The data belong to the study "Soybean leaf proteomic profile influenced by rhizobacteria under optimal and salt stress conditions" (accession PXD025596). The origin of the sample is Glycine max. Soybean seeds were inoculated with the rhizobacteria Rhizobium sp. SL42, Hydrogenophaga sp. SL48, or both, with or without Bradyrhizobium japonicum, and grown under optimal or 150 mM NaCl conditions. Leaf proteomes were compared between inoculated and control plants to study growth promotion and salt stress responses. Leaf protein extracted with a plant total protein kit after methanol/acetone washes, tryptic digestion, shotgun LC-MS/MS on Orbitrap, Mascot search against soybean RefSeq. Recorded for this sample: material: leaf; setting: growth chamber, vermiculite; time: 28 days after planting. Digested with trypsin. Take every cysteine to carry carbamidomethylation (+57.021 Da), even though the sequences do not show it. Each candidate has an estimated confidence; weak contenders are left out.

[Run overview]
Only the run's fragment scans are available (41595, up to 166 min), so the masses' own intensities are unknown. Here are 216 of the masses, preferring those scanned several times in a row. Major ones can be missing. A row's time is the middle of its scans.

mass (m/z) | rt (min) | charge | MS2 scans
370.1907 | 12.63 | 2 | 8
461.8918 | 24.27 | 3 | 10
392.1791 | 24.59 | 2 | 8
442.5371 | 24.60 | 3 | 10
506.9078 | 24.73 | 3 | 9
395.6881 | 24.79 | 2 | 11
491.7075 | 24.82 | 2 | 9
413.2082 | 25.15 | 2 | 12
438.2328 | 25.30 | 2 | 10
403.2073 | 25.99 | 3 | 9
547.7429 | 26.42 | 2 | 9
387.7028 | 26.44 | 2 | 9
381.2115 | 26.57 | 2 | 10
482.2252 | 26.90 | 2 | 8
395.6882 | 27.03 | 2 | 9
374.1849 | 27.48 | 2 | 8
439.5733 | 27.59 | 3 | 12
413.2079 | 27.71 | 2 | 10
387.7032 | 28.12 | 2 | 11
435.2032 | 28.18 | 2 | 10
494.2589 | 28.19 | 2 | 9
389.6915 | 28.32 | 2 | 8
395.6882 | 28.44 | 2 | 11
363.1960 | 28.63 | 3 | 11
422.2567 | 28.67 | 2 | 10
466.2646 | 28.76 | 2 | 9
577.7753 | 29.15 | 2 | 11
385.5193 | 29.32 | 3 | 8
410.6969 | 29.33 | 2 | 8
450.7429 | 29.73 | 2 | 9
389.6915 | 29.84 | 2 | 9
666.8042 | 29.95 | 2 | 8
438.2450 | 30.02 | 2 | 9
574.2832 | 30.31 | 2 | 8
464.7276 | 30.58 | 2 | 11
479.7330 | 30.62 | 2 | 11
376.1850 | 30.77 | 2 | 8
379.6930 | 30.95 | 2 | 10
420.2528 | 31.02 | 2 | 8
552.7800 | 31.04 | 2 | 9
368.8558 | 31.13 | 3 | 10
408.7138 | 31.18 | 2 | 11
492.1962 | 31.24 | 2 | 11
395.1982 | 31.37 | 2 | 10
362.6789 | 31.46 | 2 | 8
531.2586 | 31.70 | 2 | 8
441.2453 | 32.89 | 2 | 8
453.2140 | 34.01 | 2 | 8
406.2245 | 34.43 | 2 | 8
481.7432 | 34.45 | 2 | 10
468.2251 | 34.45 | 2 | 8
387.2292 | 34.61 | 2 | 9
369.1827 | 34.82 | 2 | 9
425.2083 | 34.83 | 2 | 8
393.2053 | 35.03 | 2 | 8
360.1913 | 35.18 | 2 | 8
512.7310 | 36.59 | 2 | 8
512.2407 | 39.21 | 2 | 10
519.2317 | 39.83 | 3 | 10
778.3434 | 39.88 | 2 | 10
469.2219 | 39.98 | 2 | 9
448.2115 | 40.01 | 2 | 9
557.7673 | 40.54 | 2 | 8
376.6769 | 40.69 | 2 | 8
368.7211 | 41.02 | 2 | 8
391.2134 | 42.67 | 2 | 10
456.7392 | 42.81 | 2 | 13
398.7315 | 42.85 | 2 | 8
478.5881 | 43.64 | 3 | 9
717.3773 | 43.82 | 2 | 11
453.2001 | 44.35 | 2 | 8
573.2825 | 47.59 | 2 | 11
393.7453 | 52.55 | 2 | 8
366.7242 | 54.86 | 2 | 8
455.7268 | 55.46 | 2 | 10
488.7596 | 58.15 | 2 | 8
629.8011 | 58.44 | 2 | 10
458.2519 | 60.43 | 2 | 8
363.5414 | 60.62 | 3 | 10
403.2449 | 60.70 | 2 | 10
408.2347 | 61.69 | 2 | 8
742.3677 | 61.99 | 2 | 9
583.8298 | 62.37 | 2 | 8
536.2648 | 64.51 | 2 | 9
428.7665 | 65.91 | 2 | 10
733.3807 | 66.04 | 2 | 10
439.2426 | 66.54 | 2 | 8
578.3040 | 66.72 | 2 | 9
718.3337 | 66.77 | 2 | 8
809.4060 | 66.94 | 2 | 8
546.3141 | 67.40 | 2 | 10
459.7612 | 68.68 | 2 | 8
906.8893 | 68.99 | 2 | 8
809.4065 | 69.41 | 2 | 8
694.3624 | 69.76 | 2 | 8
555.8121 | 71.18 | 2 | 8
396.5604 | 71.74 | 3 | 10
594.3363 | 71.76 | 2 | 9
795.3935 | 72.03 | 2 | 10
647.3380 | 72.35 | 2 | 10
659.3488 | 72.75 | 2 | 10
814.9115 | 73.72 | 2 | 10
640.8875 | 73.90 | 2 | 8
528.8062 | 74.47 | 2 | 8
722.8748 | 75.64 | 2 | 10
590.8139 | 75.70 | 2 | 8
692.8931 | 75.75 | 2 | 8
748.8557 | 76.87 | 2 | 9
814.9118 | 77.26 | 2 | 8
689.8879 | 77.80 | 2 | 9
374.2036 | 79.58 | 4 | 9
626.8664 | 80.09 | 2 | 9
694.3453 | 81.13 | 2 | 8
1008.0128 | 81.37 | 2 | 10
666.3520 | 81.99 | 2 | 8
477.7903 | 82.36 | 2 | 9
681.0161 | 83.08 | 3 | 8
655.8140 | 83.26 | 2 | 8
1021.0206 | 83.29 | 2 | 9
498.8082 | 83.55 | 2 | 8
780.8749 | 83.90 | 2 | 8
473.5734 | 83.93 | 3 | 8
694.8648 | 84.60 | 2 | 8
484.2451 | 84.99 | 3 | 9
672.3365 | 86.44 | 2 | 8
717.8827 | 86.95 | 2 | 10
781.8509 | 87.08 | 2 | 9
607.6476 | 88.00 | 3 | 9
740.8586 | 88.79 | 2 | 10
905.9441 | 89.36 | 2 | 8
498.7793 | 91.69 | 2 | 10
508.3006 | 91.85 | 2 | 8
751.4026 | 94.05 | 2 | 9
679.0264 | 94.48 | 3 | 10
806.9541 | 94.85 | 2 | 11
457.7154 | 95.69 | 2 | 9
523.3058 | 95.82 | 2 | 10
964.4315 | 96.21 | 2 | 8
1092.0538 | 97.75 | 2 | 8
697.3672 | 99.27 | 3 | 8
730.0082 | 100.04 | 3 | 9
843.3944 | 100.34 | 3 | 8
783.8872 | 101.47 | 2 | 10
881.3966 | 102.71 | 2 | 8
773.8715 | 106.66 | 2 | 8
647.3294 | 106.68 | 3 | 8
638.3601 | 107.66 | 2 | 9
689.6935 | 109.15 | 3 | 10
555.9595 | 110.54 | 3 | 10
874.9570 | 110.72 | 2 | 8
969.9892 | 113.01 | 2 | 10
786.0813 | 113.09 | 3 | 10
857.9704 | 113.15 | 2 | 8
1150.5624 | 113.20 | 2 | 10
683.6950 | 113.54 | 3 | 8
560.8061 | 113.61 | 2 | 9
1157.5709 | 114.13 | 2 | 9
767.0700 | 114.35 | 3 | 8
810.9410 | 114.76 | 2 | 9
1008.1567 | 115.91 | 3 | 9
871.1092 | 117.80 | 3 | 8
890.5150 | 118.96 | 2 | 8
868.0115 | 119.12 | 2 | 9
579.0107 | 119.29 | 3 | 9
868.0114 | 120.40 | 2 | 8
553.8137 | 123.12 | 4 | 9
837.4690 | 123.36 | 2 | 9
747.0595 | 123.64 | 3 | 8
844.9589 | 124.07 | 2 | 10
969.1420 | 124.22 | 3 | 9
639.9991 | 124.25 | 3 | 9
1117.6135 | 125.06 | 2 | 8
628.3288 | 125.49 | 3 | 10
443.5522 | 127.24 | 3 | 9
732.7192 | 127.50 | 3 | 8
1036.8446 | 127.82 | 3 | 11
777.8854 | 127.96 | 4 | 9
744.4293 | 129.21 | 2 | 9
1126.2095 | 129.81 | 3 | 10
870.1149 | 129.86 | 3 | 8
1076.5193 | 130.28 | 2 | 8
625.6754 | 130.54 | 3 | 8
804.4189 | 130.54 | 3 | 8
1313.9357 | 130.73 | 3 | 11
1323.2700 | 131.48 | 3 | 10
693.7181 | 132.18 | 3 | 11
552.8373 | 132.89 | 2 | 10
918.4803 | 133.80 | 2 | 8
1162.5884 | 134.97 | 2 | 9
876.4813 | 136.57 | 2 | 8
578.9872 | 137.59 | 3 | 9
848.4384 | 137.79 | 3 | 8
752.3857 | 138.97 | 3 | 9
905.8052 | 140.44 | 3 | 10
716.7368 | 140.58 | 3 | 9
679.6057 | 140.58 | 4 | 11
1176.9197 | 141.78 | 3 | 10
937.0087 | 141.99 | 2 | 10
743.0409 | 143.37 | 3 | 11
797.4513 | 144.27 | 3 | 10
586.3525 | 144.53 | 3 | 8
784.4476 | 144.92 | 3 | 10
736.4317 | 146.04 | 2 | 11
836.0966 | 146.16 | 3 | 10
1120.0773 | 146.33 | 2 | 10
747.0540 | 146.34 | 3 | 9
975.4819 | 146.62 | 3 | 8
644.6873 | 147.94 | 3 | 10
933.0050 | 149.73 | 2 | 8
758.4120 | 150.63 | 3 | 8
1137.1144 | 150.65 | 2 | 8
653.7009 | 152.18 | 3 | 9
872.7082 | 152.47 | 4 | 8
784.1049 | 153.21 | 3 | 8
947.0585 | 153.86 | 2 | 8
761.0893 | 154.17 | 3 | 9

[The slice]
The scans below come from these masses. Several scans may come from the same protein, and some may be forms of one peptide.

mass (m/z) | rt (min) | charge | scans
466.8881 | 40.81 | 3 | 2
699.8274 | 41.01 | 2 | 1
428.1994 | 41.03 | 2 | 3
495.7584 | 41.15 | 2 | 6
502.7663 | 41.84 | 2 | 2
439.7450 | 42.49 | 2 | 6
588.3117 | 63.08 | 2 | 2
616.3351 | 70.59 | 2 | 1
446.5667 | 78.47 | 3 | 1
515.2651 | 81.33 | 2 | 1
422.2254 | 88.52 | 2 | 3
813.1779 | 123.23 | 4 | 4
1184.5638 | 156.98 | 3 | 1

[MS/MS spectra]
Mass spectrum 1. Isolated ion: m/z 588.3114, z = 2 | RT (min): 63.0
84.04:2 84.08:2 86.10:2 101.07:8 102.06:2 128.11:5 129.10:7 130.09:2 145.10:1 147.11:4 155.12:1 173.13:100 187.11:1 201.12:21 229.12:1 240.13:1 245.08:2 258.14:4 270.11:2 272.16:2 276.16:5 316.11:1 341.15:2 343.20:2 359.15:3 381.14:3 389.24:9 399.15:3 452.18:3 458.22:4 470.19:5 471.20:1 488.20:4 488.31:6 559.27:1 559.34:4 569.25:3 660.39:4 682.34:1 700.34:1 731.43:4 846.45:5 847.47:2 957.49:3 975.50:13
Peptide call: TVEDATAVIEK
Confidence: 99%
From: Small ribosomal subunit protein cS22 (LOC100783567, A0A0R4J5H0)
Peak identities: 84.04 [imm. E-H2O]; 84.08 [imm. K-NH3]; 86.10 [imm. L/I]; 102.06 [imm. E]; 129.10 [y1-H2O]; 130.09 [y1-NH3]; 147.11 [y1]; 173.13 [a2]; 201.12 [b2]; 229.12 [internal-VE]; 245.08 [internal-ED]; 258.14 [y2-H2O]; 272.16 [internal-TAV]; 276.16 [y2]; 316.11 [internal-EDA]; 343.20 [internal-ATAV]; 359.15 [internal-DATA]; 389.24 [y3]; 488.31 [y4]; 559.34 [y5]; 660.39 [y6]; 731.43 [y7]; 846.45 [y8]; 957.49 [y9-H2O]; 975.50 [y9]

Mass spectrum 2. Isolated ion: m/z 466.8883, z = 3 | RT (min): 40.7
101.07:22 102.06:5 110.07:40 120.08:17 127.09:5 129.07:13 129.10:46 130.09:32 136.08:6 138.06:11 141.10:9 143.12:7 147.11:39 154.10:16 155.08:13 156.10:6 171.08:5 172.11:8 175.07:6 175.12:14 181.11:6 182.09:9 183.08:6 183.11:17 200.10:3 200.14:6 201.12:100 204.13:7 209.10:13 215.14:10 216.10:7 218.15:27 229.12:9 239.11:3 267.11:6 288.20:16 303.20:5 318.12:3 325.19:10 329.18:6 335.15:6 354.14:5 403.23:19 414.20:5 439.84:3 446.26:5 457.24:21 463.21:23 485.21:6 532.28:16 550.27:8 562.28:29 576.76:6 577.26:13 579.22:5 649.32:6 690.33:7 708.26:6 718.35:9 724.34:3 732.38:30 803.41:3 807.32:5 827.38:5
Peptide call: DLQSQHDEVEAK
Confidence: 99%
From: Nucleosome assembly protein (LOC100778198, I1MD00)
Peak identities: 101.07 [imm. Q]; 102.06 [imm. E]; 110.07 [imm. H]; 129.10 [y1-H2O]; 130.09 [y1-NH3]; 147.11 [y1]; 200.14 [y2-H2O]; 201.12 [a2]; 218.15 [y2]; 229.12 [b2]; 329.18 [a3]; 414.20 [y7 2+]; 446.26 [y4]; 576.76 [y10-H2O 2+]; 577.26 [y10-NH3 2+]; 690.33 [y6]; 807.32 [b7-NH3]; 827.38 [y7]

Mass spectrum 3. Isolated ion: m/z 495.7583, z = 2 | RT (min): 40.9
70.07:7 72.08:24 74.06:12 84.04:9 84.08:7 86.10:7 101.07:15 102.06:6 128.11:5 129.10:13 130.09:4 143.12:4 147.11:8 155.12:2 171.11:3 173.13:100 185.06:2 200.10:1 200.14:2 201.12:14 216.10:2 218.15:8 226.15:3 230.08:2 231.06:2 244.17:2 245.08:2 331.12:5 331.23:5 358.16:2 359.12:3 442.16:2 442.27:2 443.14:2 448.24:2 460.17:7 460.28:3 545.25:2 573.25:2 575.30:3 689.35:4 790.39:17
Peptide call: TVTNDELAK
Confidence: 99%
From: Small ribosomal subunit protein cS22 (LOC100783567, A0A0R4J5H0)
Peak identities: 72.08 [imm. V]; 74.06 [a1]; 84.04 [imm. E-H2O]; 84.08 [imm. K-NH3]; 86.10 [imm. L/I]; 102.06 [imm. E]; 129.10 [y1-H2O]; 130.09 [y1-NH3]; 147.11 [y1]; 173.13 [a2]; 200.14 [y2-H2O]; 201.12 [b2]; 216.10 [internal-TN]; 218.15 [y2]; 230.08 [internal-ND]; 245.08 [internal-DE]; 331.12 [internal-TND]; 331.23 [y3]; 358.16 [internal-DEL]; 359.12 [internal-NDE]; 442.27 [y4-H2O]; 460.17 [internal-TNDE]; 460.28 [y4]; 575.30 [y5]; 689.35 [y6]; 790.39 [y7]

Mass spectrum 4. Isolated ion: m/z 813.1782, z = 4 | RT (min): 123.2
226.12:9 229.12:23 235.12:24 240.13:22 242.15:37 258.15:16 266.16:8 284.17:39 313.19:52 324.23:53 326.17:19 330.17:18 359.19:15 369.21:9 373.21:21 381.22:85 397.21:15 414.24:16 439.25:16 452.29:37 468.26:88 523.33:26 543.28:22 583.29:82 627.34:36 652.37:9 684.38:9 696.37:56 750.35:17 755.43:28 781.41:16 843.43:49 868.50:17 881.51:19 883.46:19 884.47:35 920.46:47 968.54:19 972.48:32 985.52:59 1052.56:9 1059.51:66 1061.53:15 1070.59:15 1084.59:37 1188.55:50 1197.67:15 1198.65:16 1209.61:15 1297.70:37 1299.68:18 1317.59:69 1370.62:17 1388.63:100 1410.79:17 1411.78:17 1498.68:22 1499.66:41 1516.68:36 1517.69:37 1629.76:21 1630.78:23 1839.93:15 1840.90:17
Peptide call: VNVTEKPLSTLDLPLLQAEESEFIDSPHK
Confidence: 99%
From: Small ribosomal subunit protein cS22 (LOC100783567, A0A0R4J5H0)
Peak identities: 226.12 [y4-NH3 2+]; 229.12 [internal-LD]; 235.12 [internal-PH]; 240.13 [internal-EK-H2O]; 242.15 [internal-LQ]; 258.15 [internal-EK]; 266.16 [y2-H2O]; 284.17 [y2]; 313.19 [b3]; 324.23 [internal-LPL]; 326.17 [internal-DLP]; 330.17 [internal-VTE]; 359.19 [internal-TEK]; 381.22 [y3]; 397.21 [b4-NH3]; 414.24 [b4]; 439.25 [internal-LDLP]; 452.29 [internal-PLLQ]; 468.26 [y4]; 523.33 [internal-PLLQA]; 543.28 [b5]; 583.29 [y5]; 627.34 [internal-PLSTLD]; 696.37 [y6]; 750.35 [y13-NH3 2+]; 843.43 [y7]; 881.51 [b8]; 920.46 [y16 2+]; 968.54 [b9]; 972.48 [y8]; 1052.56 [b10-NH3]; 1059.51 [y9]; 1188.55 [y10]; 1297.70 [b12]; 1317.59 [y11]; 1370.62 [y12-H2O]; 1388.63 [y12]; 1410.79 [b13]; 1411.78 [b13 isotope]; 1498.68 [y13-H2O]; 1499.66 [y13-NH3]; 1516.68 [y13]; 1517.69 [y13 isotope]; 1629.76 [y14]; 1839.93 [y16]

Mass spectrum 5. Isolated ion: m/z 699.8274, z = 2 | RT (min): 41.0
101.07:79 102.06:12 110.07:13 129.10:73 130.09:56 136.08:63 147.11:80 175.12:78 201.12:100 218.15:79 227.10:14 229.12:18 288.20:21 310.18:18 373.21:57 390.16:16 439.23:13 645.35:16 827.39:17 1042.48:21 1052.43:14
The same neutral mass as scan 2, at another charge and at about the same time. Shared peaks include scan 2's b2, y1, y2 and y7.
Peptide call: DLQSQHDEVEAK
Confidence: 90%
From: Nucleosome assembly protein (LOC100778198, I1MD00)
Peak identities: 101.07 [imm. Q]; 102.06 [imm. E]; 110.07 [imm. H]; 129.10 [y1-H2O]; 130.09 [y1-NH3]; 147.11 [y1]; 201.12 [a2]; 218.15 [y2]; 229.12 [b2]; 827.39 [y7]; 1042.48 [y9]

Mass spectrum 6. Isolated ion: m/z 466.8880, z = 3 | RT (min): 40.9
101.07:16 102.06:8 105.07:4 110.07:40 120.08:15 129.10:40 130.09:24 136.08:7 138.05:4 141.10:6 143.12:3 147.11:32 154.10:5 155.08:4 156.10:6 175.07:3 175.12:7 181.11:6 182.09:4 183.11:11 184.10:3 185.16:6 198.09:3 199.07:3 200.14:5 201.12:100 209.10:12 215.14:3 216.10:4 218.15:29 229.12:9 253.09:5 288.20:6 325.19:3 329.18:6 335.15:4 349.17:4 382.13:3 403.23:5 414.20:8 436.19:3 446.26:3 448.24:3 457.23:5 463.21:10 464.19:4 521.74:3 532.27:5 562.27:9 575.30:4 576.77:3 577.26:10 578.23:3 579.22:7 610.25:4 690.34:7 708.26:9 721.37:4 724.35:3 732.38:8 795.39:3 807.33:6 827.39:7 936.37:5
The same precursor as scan 2 and at about the same time. Recurring here: scan 2's b2, y1, y2, y4, y6, y7 and y7 2+.
Peptide call: DLQSQHDEVEAK
Confidence: 99%
From: Nucleosome assembly protein (LOC100778198, I1MD00)
Peak identities: 101.07 [imm. Q]; 102.06 [imm. E]; 110.07 [imm. H]; 129.10 [y1-H2O]; 130.09 [y1-NH3]; 147.11 [y1]; 198.09 [internal-QS-H2O]; 200.14 [y2-H2O]; 201.12 [a2]; 216.10 [internal-QS]; 218.15 [y2]; 229.12 [b2]; 253.09 [internal-HD]; 329.18 [a3]; 382.13 [internal-HDE]; 414.20 [y7 2+]; 446.26 [y4]; 521.74 [y9 2+]; 575.30 [y5]; 576.77 [y10-H2O 2+]; 577.26 [y10-NH3 2+]; 690.34 [y6]; 807.33 [b7-NH3]; 827.39 [y7]; 936.37 [b8-NH3]

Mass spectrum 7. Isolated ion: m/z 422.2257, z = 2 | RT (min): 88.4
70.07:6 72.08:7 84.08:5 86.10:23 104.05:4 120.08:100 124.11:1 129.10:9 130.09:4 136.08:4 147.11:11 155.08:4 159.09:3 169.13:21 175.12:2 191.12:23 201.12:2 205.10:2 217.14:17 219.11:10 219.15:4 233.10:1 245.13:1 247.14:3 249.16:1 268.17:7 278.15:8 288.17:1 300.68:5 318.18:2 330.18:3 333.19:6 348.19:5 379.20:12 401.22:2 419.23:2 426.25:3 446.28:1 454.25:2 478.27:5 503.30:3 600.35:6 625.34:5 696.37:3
Peptide call: FAFVTMK
Confidence: 99%
From: Small ribosomal subunit protein cS22 (LOC100783567, A0A0R4J5H0)
Peak identities: 72.08 [imm. V]; 84.08 [imm. K-NH3]; 104.05 [imm. M]; 120.08 [imm. F]; 129.10 [y1-H2O]; 130.09 [y1-NH3]; 147.11 [y1]; 191.12 [a2]; 201.12 [internal-VT]; 205.10 [internal-TM-CO]; 219.11 [b2]; 219.15 [internal-FV-CO]; 233.10 [internal-TM]; 247.14 [internal-FV]; 278.15 [y2]; 318.18 [internal-AFV]; 330.18 [internal-FVT-H2O]; 348.19 [internal-FVT]; 379.20 [y3]; 419.23 [internal-AFVT]; 478.27 [y4]; 625.34 [y5]; 696.37 [y6]

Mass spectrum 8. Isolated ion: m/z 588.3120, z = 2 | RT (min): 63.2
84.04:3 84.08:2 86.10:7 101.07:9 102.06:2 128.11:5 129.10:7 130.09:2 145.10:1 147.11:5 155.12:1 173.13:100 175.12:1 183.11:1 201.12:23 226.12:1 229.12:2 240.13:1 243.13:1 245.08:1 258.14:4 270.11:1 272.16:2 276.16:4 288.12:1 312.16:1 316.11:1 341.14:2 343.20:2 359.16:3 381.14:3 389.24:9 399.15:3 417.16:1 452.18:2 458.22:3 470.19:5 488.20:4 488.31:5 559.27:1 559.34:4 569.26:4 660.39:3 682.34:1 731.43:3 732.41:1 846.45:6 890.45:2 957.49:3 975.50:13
The same precursor as scan 1 and at about the same time. Recurring here: that scan's y2, y3, y4, y5, y6, y7, y8 and y9.
Peptide call: TVEDATAVIEK
Confidence: 99%
From: Small ribosomal subunit protein cS22 (LOC100783567, A0A0R4J5H0)
Peak identities: 84.04 [imm. E-H2O]; 84.08 [imm. K-NH3]; 86.10 [imm. L/I]; 102.06 [imm. E]; 129.10 [y1-H2O]; 130.09 [y1-NH3]; 147.11 [y1]; 173.13 [a2]; 183.11 [b2-H2O]; 201.12 [b2]; 229.12 [internal-VE]; 243.13 [internal-IE]; 245.08 [internal-ED]; 258.14 [y2-H2O]; 270.11 [internal-DAT-H2O]; 272.16 [internal-TAV]; 276.16 [y2]; 288.12 [internal-DAT]; 312.16 [b3-H2O]; 316.11 [internal-EDA]; 343.20 [internal-ATAV]; 359.16 [internal-DATA]; 389.24 [y3]; 417.16 [internal-EDAT]; 488.31 [y4]; 559.34 [y5]; 660.39 [y6]; 731.43 [y7]; 846.45 [y8]; 957.49 [y9-H2O]; 975.50 [y9]

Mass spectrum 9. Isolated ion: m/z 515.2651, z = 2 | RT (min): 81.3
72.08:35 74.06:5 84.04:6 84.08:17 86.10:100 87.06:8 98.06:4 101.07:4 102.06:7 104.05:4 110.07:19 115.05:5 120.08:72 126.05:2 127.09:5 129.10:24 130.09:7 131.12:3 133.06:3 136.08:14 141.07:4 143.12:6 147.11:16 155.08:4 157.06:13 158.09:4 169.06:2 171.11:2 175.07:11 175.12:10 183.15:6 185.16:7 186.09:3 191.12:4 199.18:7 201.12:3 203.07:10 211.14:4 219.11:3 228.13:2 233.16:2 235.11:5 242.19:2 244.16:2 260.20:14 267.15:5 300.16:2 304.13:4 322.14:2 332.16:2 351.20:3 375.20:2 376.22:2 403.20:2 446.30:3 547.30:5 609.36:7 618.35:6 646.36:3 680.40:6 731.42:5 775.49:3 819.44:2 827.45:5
Peptide call: SDFAYSVIK
Confidence: 99%
From: YdbS-like PH domain-containing protein (LOC100803562, I1J5M8)
Peak identities: 72.08 [imm. V]; 84.08 [imm. K-NH3]; 86.10 [imm. L/I]; 120.08 [imm. F]; 129.10 [y1-H2O]; 130.09 [y1-NH3]; 136.08 [imm. Y]; 147.11 [y1]; 175.07 [a2]; 191.12 [internal-FA-CO]; 203.07 [b2]; 219.11 [internal-FA]; 235.11 [internal-AY]; 242.19 [y2-H2O]; 260.20 [y2]; 322.14 [a3]; 446.30 [y4]; 609.36 [y5]; 680.40 [y6]; 827.45 [y7]

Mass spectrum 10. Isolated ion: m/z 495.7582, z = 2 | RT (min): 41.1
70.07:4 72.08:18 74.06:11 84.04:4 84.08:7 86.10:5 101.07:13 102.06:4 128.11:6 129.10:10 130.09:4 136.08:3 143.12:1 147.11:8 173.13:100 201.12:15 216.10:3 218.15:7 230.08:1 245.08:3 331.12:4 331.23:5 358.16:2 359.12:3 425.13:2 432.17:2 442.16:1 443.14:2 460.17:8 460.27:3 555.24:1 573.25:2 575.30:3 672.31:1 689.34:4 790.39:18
The same precursor as scan 3 and at about the same time. The peaks in common include that scan's b2, y1, y2, y3, y4, y5, y6 and y7.
Peptide call: TVTNDELAK
Confidence: 99%
From: Small ribosomal subunit protein cS22 (LOC100783567, A0A0R4J5H0)
Peak identities: 72.08 [imm. V]; 74.06 [a1]; 84.04 [imm. E-H2O]; 84.08 [imm. K-NH3]; 86.10 [imm. L/I]; 102.06 [imm. E]; 129.10 [y1-H2O]; 130.09 [y1-NH3]; 147.11 [y1]; 173.13 [a2]; 201.12 [b2]; 216.10 [internal-TN]; 218.15 [y2]; 230.08 [internal-ND]; 245.08 [internal-DE]; 331.12 [internal-TND]; 331.23 [y3]; 358.16 [internal-DEL]; 359.12 [internal-NDE]; 460.17 [internal-TNDE]; 460.27 [y4]; 575.30 [y5]; 672.31 [y6-NH3]; 689.34 [y6]; 790.39 [y7]

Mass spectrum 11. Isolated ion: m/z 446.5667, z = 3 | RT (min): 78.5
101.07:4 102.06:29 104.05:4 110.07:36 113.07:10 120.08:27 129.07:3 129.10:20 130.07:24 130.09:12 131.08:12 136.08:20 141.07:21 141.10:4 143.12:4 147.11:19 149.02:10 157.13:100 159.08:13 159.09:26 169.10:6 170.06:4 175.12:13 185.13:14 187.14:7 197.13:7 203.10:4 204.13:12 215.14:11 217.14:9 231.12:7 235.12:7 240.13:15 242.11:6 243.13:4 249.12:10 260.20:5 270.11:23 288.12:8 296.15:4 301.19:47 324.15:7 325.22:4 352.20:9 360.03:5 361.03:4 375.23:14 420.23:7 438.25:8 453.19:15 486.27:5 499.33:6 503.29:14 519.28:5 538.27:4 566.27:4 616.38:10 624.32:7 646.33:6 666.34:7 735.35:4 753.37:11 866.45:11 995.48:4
Peptide call: AIGTEIEWHPGK
Confidence: 99%
From: Nucleosome assembly protein (LOC100778198, I1MD00)
Peak identities: 102.06 [imm. E]; 110.07 [imm. H]; 129.10 [y1-H2O]; 130.09 [y1-NH3]; 147.11 [y1]; 157.13 [a2]; 159.09 [imm. W]; 185.13 [b2]; 204.13 [y2]; 270.11 [internal-GTE-H2O]; 288.12 [internal-GTE]; 301.19 [y3]; 420.23 [y4-H2O]; 438.25 [y4]; 453.19 [internal-EWH]; 566.27 [internal-IEWH]; 624.32 [y5]; 753.37 [y6]; 866.45 [y7]

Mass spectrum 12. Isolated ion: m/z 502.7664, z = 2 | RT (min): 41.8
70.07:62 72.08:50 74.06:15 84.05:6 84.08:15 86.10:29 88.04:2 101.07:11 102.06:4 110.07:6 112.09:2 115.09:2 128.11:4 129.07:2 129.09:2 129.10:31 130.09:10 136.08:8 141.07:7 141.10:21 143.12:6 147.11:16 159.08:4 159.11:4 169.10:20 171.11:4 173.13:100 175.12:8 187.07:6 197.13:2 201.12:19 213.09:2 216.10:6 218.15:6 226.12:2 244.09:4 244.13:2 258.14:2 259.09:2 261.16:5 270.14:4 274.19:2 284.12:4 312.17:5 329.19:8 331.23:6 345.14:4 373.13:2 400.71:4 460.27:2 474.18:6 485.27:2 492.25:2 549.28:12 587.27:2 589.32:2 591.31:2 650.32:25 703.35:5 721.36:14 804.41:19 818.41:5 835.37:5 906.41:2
Peptide call: TVTNEELAK
Confidence: 99%
From: a variant or close relative of Small ribosomal subunit protein cS22 (LOC100783567, A0A0R4J5H0)
Peak identities: 72.08 [imm. V]; 74.06 [a1]; 84.05 [imm. E-H2O]; 84.08 [imm. K-NH3]; 86.10 [imm. L/I]; 102.06 [imm. E]; 129.10 [y1-H2O]; 130.09 [y1-NH3]; 147.11 [y1]; 173.13 [a2]; 201.12 [b2]; 216.10 [internal-TN]; 218.15 [y2]; 244.09 [internal-NE]; 259.09 [internal-EE]; 331.23 [y3]; 345.14 [internal-TNE]; 373.13 [internal-NEE]; 460.27 [y4]; 474.18 [internal-TNEE]; 589.32 [y5]; 804.41 [y7]
Probable co-eluting peptide: ADPATGYPGR (2+), giving 175.12 [y1]; 187.07 [b2]; 284.12 [b3]; 329.19 [y3]; 492.25 [y4]; 549.28 [y5]; 650.32 [y6]; 721.36 [y7]; 818.41 [y8]

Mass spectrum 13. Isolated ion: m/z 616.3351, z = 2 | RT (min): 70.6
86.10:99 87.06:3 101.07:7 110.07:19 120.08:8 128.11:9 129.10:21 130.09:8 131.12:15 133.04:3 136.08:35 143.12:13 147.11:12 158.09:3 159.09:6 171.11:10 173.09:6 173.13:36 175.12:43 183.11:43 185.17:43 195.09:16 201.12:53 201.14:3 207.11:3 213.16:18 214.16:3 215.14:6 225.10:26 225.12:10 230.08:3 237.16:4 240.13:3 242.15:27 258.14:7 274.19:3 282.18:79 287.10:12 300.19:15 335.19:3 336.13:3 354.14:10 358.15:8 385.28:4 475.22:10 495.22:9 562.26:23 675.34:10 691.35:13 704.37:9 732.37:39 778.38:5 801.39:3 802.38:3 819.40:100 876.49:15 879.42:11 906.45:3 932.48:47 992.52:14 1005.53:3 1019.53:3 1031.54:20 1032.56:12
Peptide call: VTVISGLSGQDR
Confidence: 99%
From: YdbS-like PH domain-containing protein (LOC100803562, I1J5M8)
Peak identities: 86.10 [imm. L/I]; 101.07 [imm. Q]; 143.12 [internal-GL-CO]; 158.09 [y1-NH3]; 171.11 [internal-GL]; 173.13 [a2]; 175.12 [y1]; 183.11 [b2-H2O]; 185.17 [internal-VI-CO]; 201.12 [b2]; 213.16 [internal-VI]; 240.13 [internal-ISG-H2O]; 258.14 [internal-ISG]; 282.18 [b3-H2O]; 300.19 [b3]; 475.22 [y4]; 562.26 [y5]; 675.34 [y6]; 732.37 [y7]; 801.39 [y8-H2O]; 802.38 [y8-NH3]; 819.40 [y8]; 932.48 [y9]; 1031.54 [y10]

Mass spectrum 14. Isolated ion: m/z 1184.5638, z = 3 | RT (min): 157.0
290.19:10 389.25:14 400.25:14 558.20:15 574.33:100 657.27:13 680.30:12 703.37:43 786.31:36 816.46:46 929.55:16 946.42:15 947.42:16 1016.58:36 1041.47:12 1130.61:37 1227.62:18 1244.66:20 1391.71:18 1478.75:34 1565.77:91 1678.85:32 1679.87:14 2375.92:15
Peptide call: SSGYGFVTFPSEEDVEAAISSFNNSLLEGQTIR
Confidence: 90%
From: Small ribosomal subunit protein cS22 (LOC100783567, A0A0R4J5H0)
Peak identities: 389.25 [y3]; 558.20 [internal-PSEED]; 574.33 [y5]; 657.27 [internal-PSEEDV]; 680.30 [b7-H2O]; 703.37 [y6]; 816.46 [y7]; 929.55 [y8]; 946.42 [b9]; 947.42 [b9 isotope]; 1016.58 [y9]; 1130.61 [y10]; 1227.62 [y11-NH3]; 1244.66 [y11]; 1391.71 [y12]; 1478.75 [y13]; 1565.77 [y14]; 1678.85 [y15]

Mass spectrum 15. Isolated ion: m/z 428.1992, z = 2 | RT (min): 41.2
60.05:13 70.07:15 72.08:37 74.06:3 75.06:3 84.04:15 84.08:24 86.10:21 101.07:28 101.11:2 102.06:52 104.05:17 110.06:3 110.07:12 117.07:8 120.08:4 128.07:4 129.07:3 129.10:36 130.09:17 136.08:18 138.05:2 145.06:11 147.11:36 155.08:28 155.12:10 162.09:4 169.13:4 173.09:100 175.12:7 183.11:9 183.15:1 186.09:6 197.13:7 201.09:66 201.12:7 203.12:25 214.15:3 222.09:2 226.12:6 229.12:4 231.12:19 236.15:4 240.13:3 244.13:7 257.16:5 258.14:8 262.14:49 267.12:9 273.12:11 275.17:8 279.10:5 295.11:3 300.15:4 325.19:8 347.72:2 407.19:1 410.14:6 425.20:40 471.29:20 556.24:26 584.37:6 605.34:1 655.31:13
Peptide call: AEVMYDK
Confidence: 99%
From: Small ribosomal subunit protein cS22 (LOC100783567, A0A0R4J5H0)
Peak identities: 72.08 [imm. V]; 84.04 [imm. E-H2O]; 84.08 [imm. K-NH3]; 101.11 [imm. K]; 102.06 [imm. E]; 104.05 [imm. M]; 129.10 [y1-H2O]; 130.09 [y1-NH3]; 136.08 [imm. Y]; 147.11 [y1]; 173.09 [a2]; 201.09 [b2]; 201.12 [internal-EV-CO]; 203.12 [internal-VM-CO]; 229.12 [internal-EV]; 231.12 [internal-VM]; 244.13 [y2-H2O]; 262.14 [y2]; 267.12 [internal-MY-CO]; 279.10 [internal-YD]; 295.11 [internal-MY]; 300.15 [b3]; 407.19 [y3-H2O]; 410.14 [internal-MYD]; 425.20 [y3]; 556.24 [y4]; 655.31 [y5]

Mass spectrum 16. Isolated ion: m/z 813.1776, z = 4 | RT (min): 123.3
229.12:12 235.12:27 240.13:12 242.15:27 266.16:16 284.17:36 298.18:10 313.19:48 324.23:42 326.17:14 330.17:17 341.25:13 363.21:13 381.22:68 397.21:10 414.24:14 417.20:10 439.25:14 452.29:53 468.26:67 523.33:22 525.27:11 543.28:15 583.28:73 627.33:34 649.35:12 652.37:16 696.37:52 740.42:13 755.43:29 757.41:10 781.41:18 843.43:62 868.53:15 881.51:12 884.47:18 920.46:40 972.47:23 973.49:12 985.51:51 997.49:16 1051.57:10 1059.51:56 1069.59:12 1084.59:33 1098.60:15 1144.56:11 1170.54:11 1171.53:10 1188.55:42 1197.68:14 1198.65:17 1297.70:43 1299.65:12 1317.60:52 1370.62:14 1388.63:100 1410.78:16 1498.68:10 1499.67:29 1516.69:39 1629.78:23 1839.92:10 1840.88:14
Same precursor as scan 4 and at about the same time. Shared peaks include that scan's y9, y10, y11, y12, y13, y14, y16 and y16 2+.
Peptide call: VNVTEKPLSTLDLPLLQAEESEFIDSPHK
Confidence: 99%
From: Small ribosomal subunit protein cS22 (LOC100783567, A0A0R4J5H0)
Peak identities: 229.12 [internal-LD]; 235.12 [internal-PH]; 242.15 [internal-LQ]; 266.16 [y2-H2O]; 284.17 [y2]; 298.18 [internal-PLS]; 313.19 [b3]; 324.23 [internal-LPL]; 326.17 [internal-DLP]; 330.17 [internal-VTE]; 363.21 [y3-H2O]; 381.22 [y3]; 397.21 [b4-NH3]; 414.24 [b4]; 417.20 [internal-STLD]; 439.25 [internal-LDLP]; 452.29 [internal-PLLQ]; 468.26 [y4]; 523.33 [internal-PLLQA]; 525.27 [b5-H2O]; 543.28 [b5]; 583.28 [y5]; 627.33 [internal-PLSTLD]; 649.35 [b12 2+]; 652.37 [internal-PLLQAE]; 696.37 [y6]; 843.43 [y7]; 881.51 [b8]; 920.46 [y16 2+]; 972.47 [y8]; 1051.57 [b10-H2O]; 1059.51 [y9]; 1069.59 [b10]; 1170.54 [y10-H2O]; 1171.53 [y10-NH3]; 1188.55 [y10]; 1297.70 [b12]; 1317.60 [y11]; 1370.62 [y12-H2O]; 1388.63 [y12]; 1410.78 [b13]; 1498.68 [y13-H2O]; 1499.67 [y13-NH3]; 1516.69 [y13]; 1629.78 [y14]; 1839.92 [y16]

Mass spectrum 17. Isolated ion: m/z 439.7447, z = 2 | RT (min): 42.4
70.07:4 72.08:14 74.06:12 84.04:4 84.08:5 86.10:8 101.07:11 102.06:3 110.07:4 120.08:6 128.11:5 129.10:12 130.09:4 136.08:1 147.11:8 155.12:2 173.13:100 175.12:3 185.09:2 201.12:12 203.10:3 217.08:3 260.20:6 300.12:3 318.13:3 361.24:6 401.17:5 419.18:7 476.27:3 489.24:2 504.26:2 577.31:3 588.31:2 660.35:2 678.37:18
Peptide call: TVTTDTLK
Confidence: 99%
From: Small ribosomal subunit protein cS22 (LOC100783567, A0A0R4J5H0)
Peak identities: 72.08 [imm. V]; 74.06 [a1]; 84.08 [imm. K-NH3]; 86.10 [imm. L/I]; 129.10 [y1-H2O]; 130.09 [y1-NH3]; 147.11 [y1]; 173.13 [a2]; 185.09 [internal-TT-H2O]; 201.12 [b2]; 203.10 [internal-TT]; 217.08 [internal-TD]; 260.20 [y2]; 300.12 [internal-TTD-H2O]; 318.13 [internal-TTD]; 361.24 [y3]; 419.18 [internal-TTDT]; 476.27 [y4]; 577.31 [y5]; 678.37 [y6]

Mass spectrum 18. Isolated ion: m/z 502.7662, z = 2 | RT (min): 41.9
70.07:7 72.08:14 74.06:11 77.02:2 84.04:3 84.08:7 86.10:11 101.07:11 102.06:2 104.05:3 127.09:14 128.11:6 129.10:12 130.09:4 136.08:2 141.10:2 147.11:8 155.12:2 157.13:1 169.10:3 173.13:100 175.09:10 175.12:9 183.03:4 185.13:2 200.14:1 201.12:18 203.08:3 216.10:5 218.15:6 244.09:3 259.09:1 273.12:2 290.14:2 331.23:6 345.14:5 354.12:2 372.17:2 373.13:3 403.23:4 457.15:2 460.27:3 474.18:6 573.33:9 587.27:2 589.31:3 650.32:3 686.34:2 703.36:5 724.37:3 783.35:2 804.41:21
The same precursor as scan 12 and at about the same time. Recurring here: scan 12's b2, y1, y2, y3, y4, y5 and y7.
Peptide call: TVTNEELAK
Confidence: 99%
From: a variant or close relative of Small ribosomal subunit protein cS22 (LOC100783567, A0A0R4J5H0)
Peak identities: 72.08 [imm. V]; 74.06 [a1]; 84.04 [imm. E-H2O]; 84.08 [imm. K-NH3]; 86.10 [imm. L/I]; 102.06 [imm. E]; 129.10 [y1-H2O]; 130.09 [y1-NH3]; 147.11 [y1]; 157.13 [internal-LA-CO]; 173.13 [a2]; 185.13 [internal-LA]; 200.14 [y2-H2O]; 201.12 [b2]; 216.10 [internal-TN]; 218.15 [y2]; 244.09 [internal-NE]; 259.09 [internal-EE]; 331.23 [y3]; 345.14 [internal-TNE]; 372.17 [internal-EEL]; 373.13 [internal-NEE]; 460.27 [y4]; 474.18 [internal-TNEE]; 589.31 [y5]; 686.34 [y6-NH3]; 703.36 [y6]; 804.41 [y7]

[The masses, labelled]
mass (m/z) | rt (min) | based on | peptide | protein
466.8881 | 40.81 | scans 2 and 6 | DLQSQHDEVEAK | Nucleosome assembly protein (I1MD00)
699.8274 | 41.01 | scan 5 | DLQSQHDEVEAK | Nucleosome assembly protein (I1MD00)
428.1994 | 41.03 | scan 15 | AEVMYDK | Small ribosomal subunit protein cS22 (A0A0R4J5H0)
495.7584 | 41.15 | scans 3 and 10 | TVTNDELAK | Small ribosomal subunit protein cS22 (A0A0R4J5H0)
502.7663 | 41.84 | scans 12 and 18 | TVTNEELAK | a variant or close relative of Small ribosomal subunit protein cS22 (A0A0R4J5H0)
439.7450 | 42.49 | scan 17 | TVTTDTLK | Small ribosomal subunit protein cS22 (A0A0R4J5H0)
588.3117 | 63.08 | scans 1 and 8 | TVEDATAVIEK | Small ribosomal subunit protein cS22 (A0A0R4J5H0)
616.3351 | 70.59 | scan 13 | VTVISGLSGQDR | YdbS-like PH domain-containing protein (I1J5M8)
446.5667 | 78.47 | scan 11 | AIGTEIEWHPGK | Nucleosome assembly protein (I1MD00)
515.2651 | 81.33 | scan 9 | SDFAYSVIK | YdbS-like PH domain-containing protein (I1J5M8)
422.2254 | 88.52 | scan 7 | FAFVTMK | Small ribosomal subunit protein cS22 (A0A0R4J5H0)
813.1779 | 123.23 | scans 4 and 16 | VNVTEKPLSTLDLPLLQAEESEFIDSPHK | Small ribosomal subunit protein cS22 (A0A0R4J5H0)
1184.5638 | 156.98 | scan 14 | SSGYGFVTFPSEEDVEAAISSFNNSLLEGQTIR | Small ribosomal subunit protein cS22 (A0A0R4J5H0)

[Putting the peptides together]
- Scans 1, 3, 4, 7, 8, 10, 12, 14, 15, 16, 17 and 18: 8 peptides of Small ribosomal subunit protein cS22 (LOC100783567, A0A0R4J5H0) or of its close relatives.
- Scans 2, 5, 6 and 11: 2 peptides of Nucleosome assembly protein (LOC100778198, I1MD00). These scans cover residues 58-69 and 200-211 of its 366 residues.
- Scans 9 and 13: 2 peptides of YdbS-like PH domain-containing protein (LOC100803562, I1J5M8). These scans cover residues 117-137 of its 195 residues.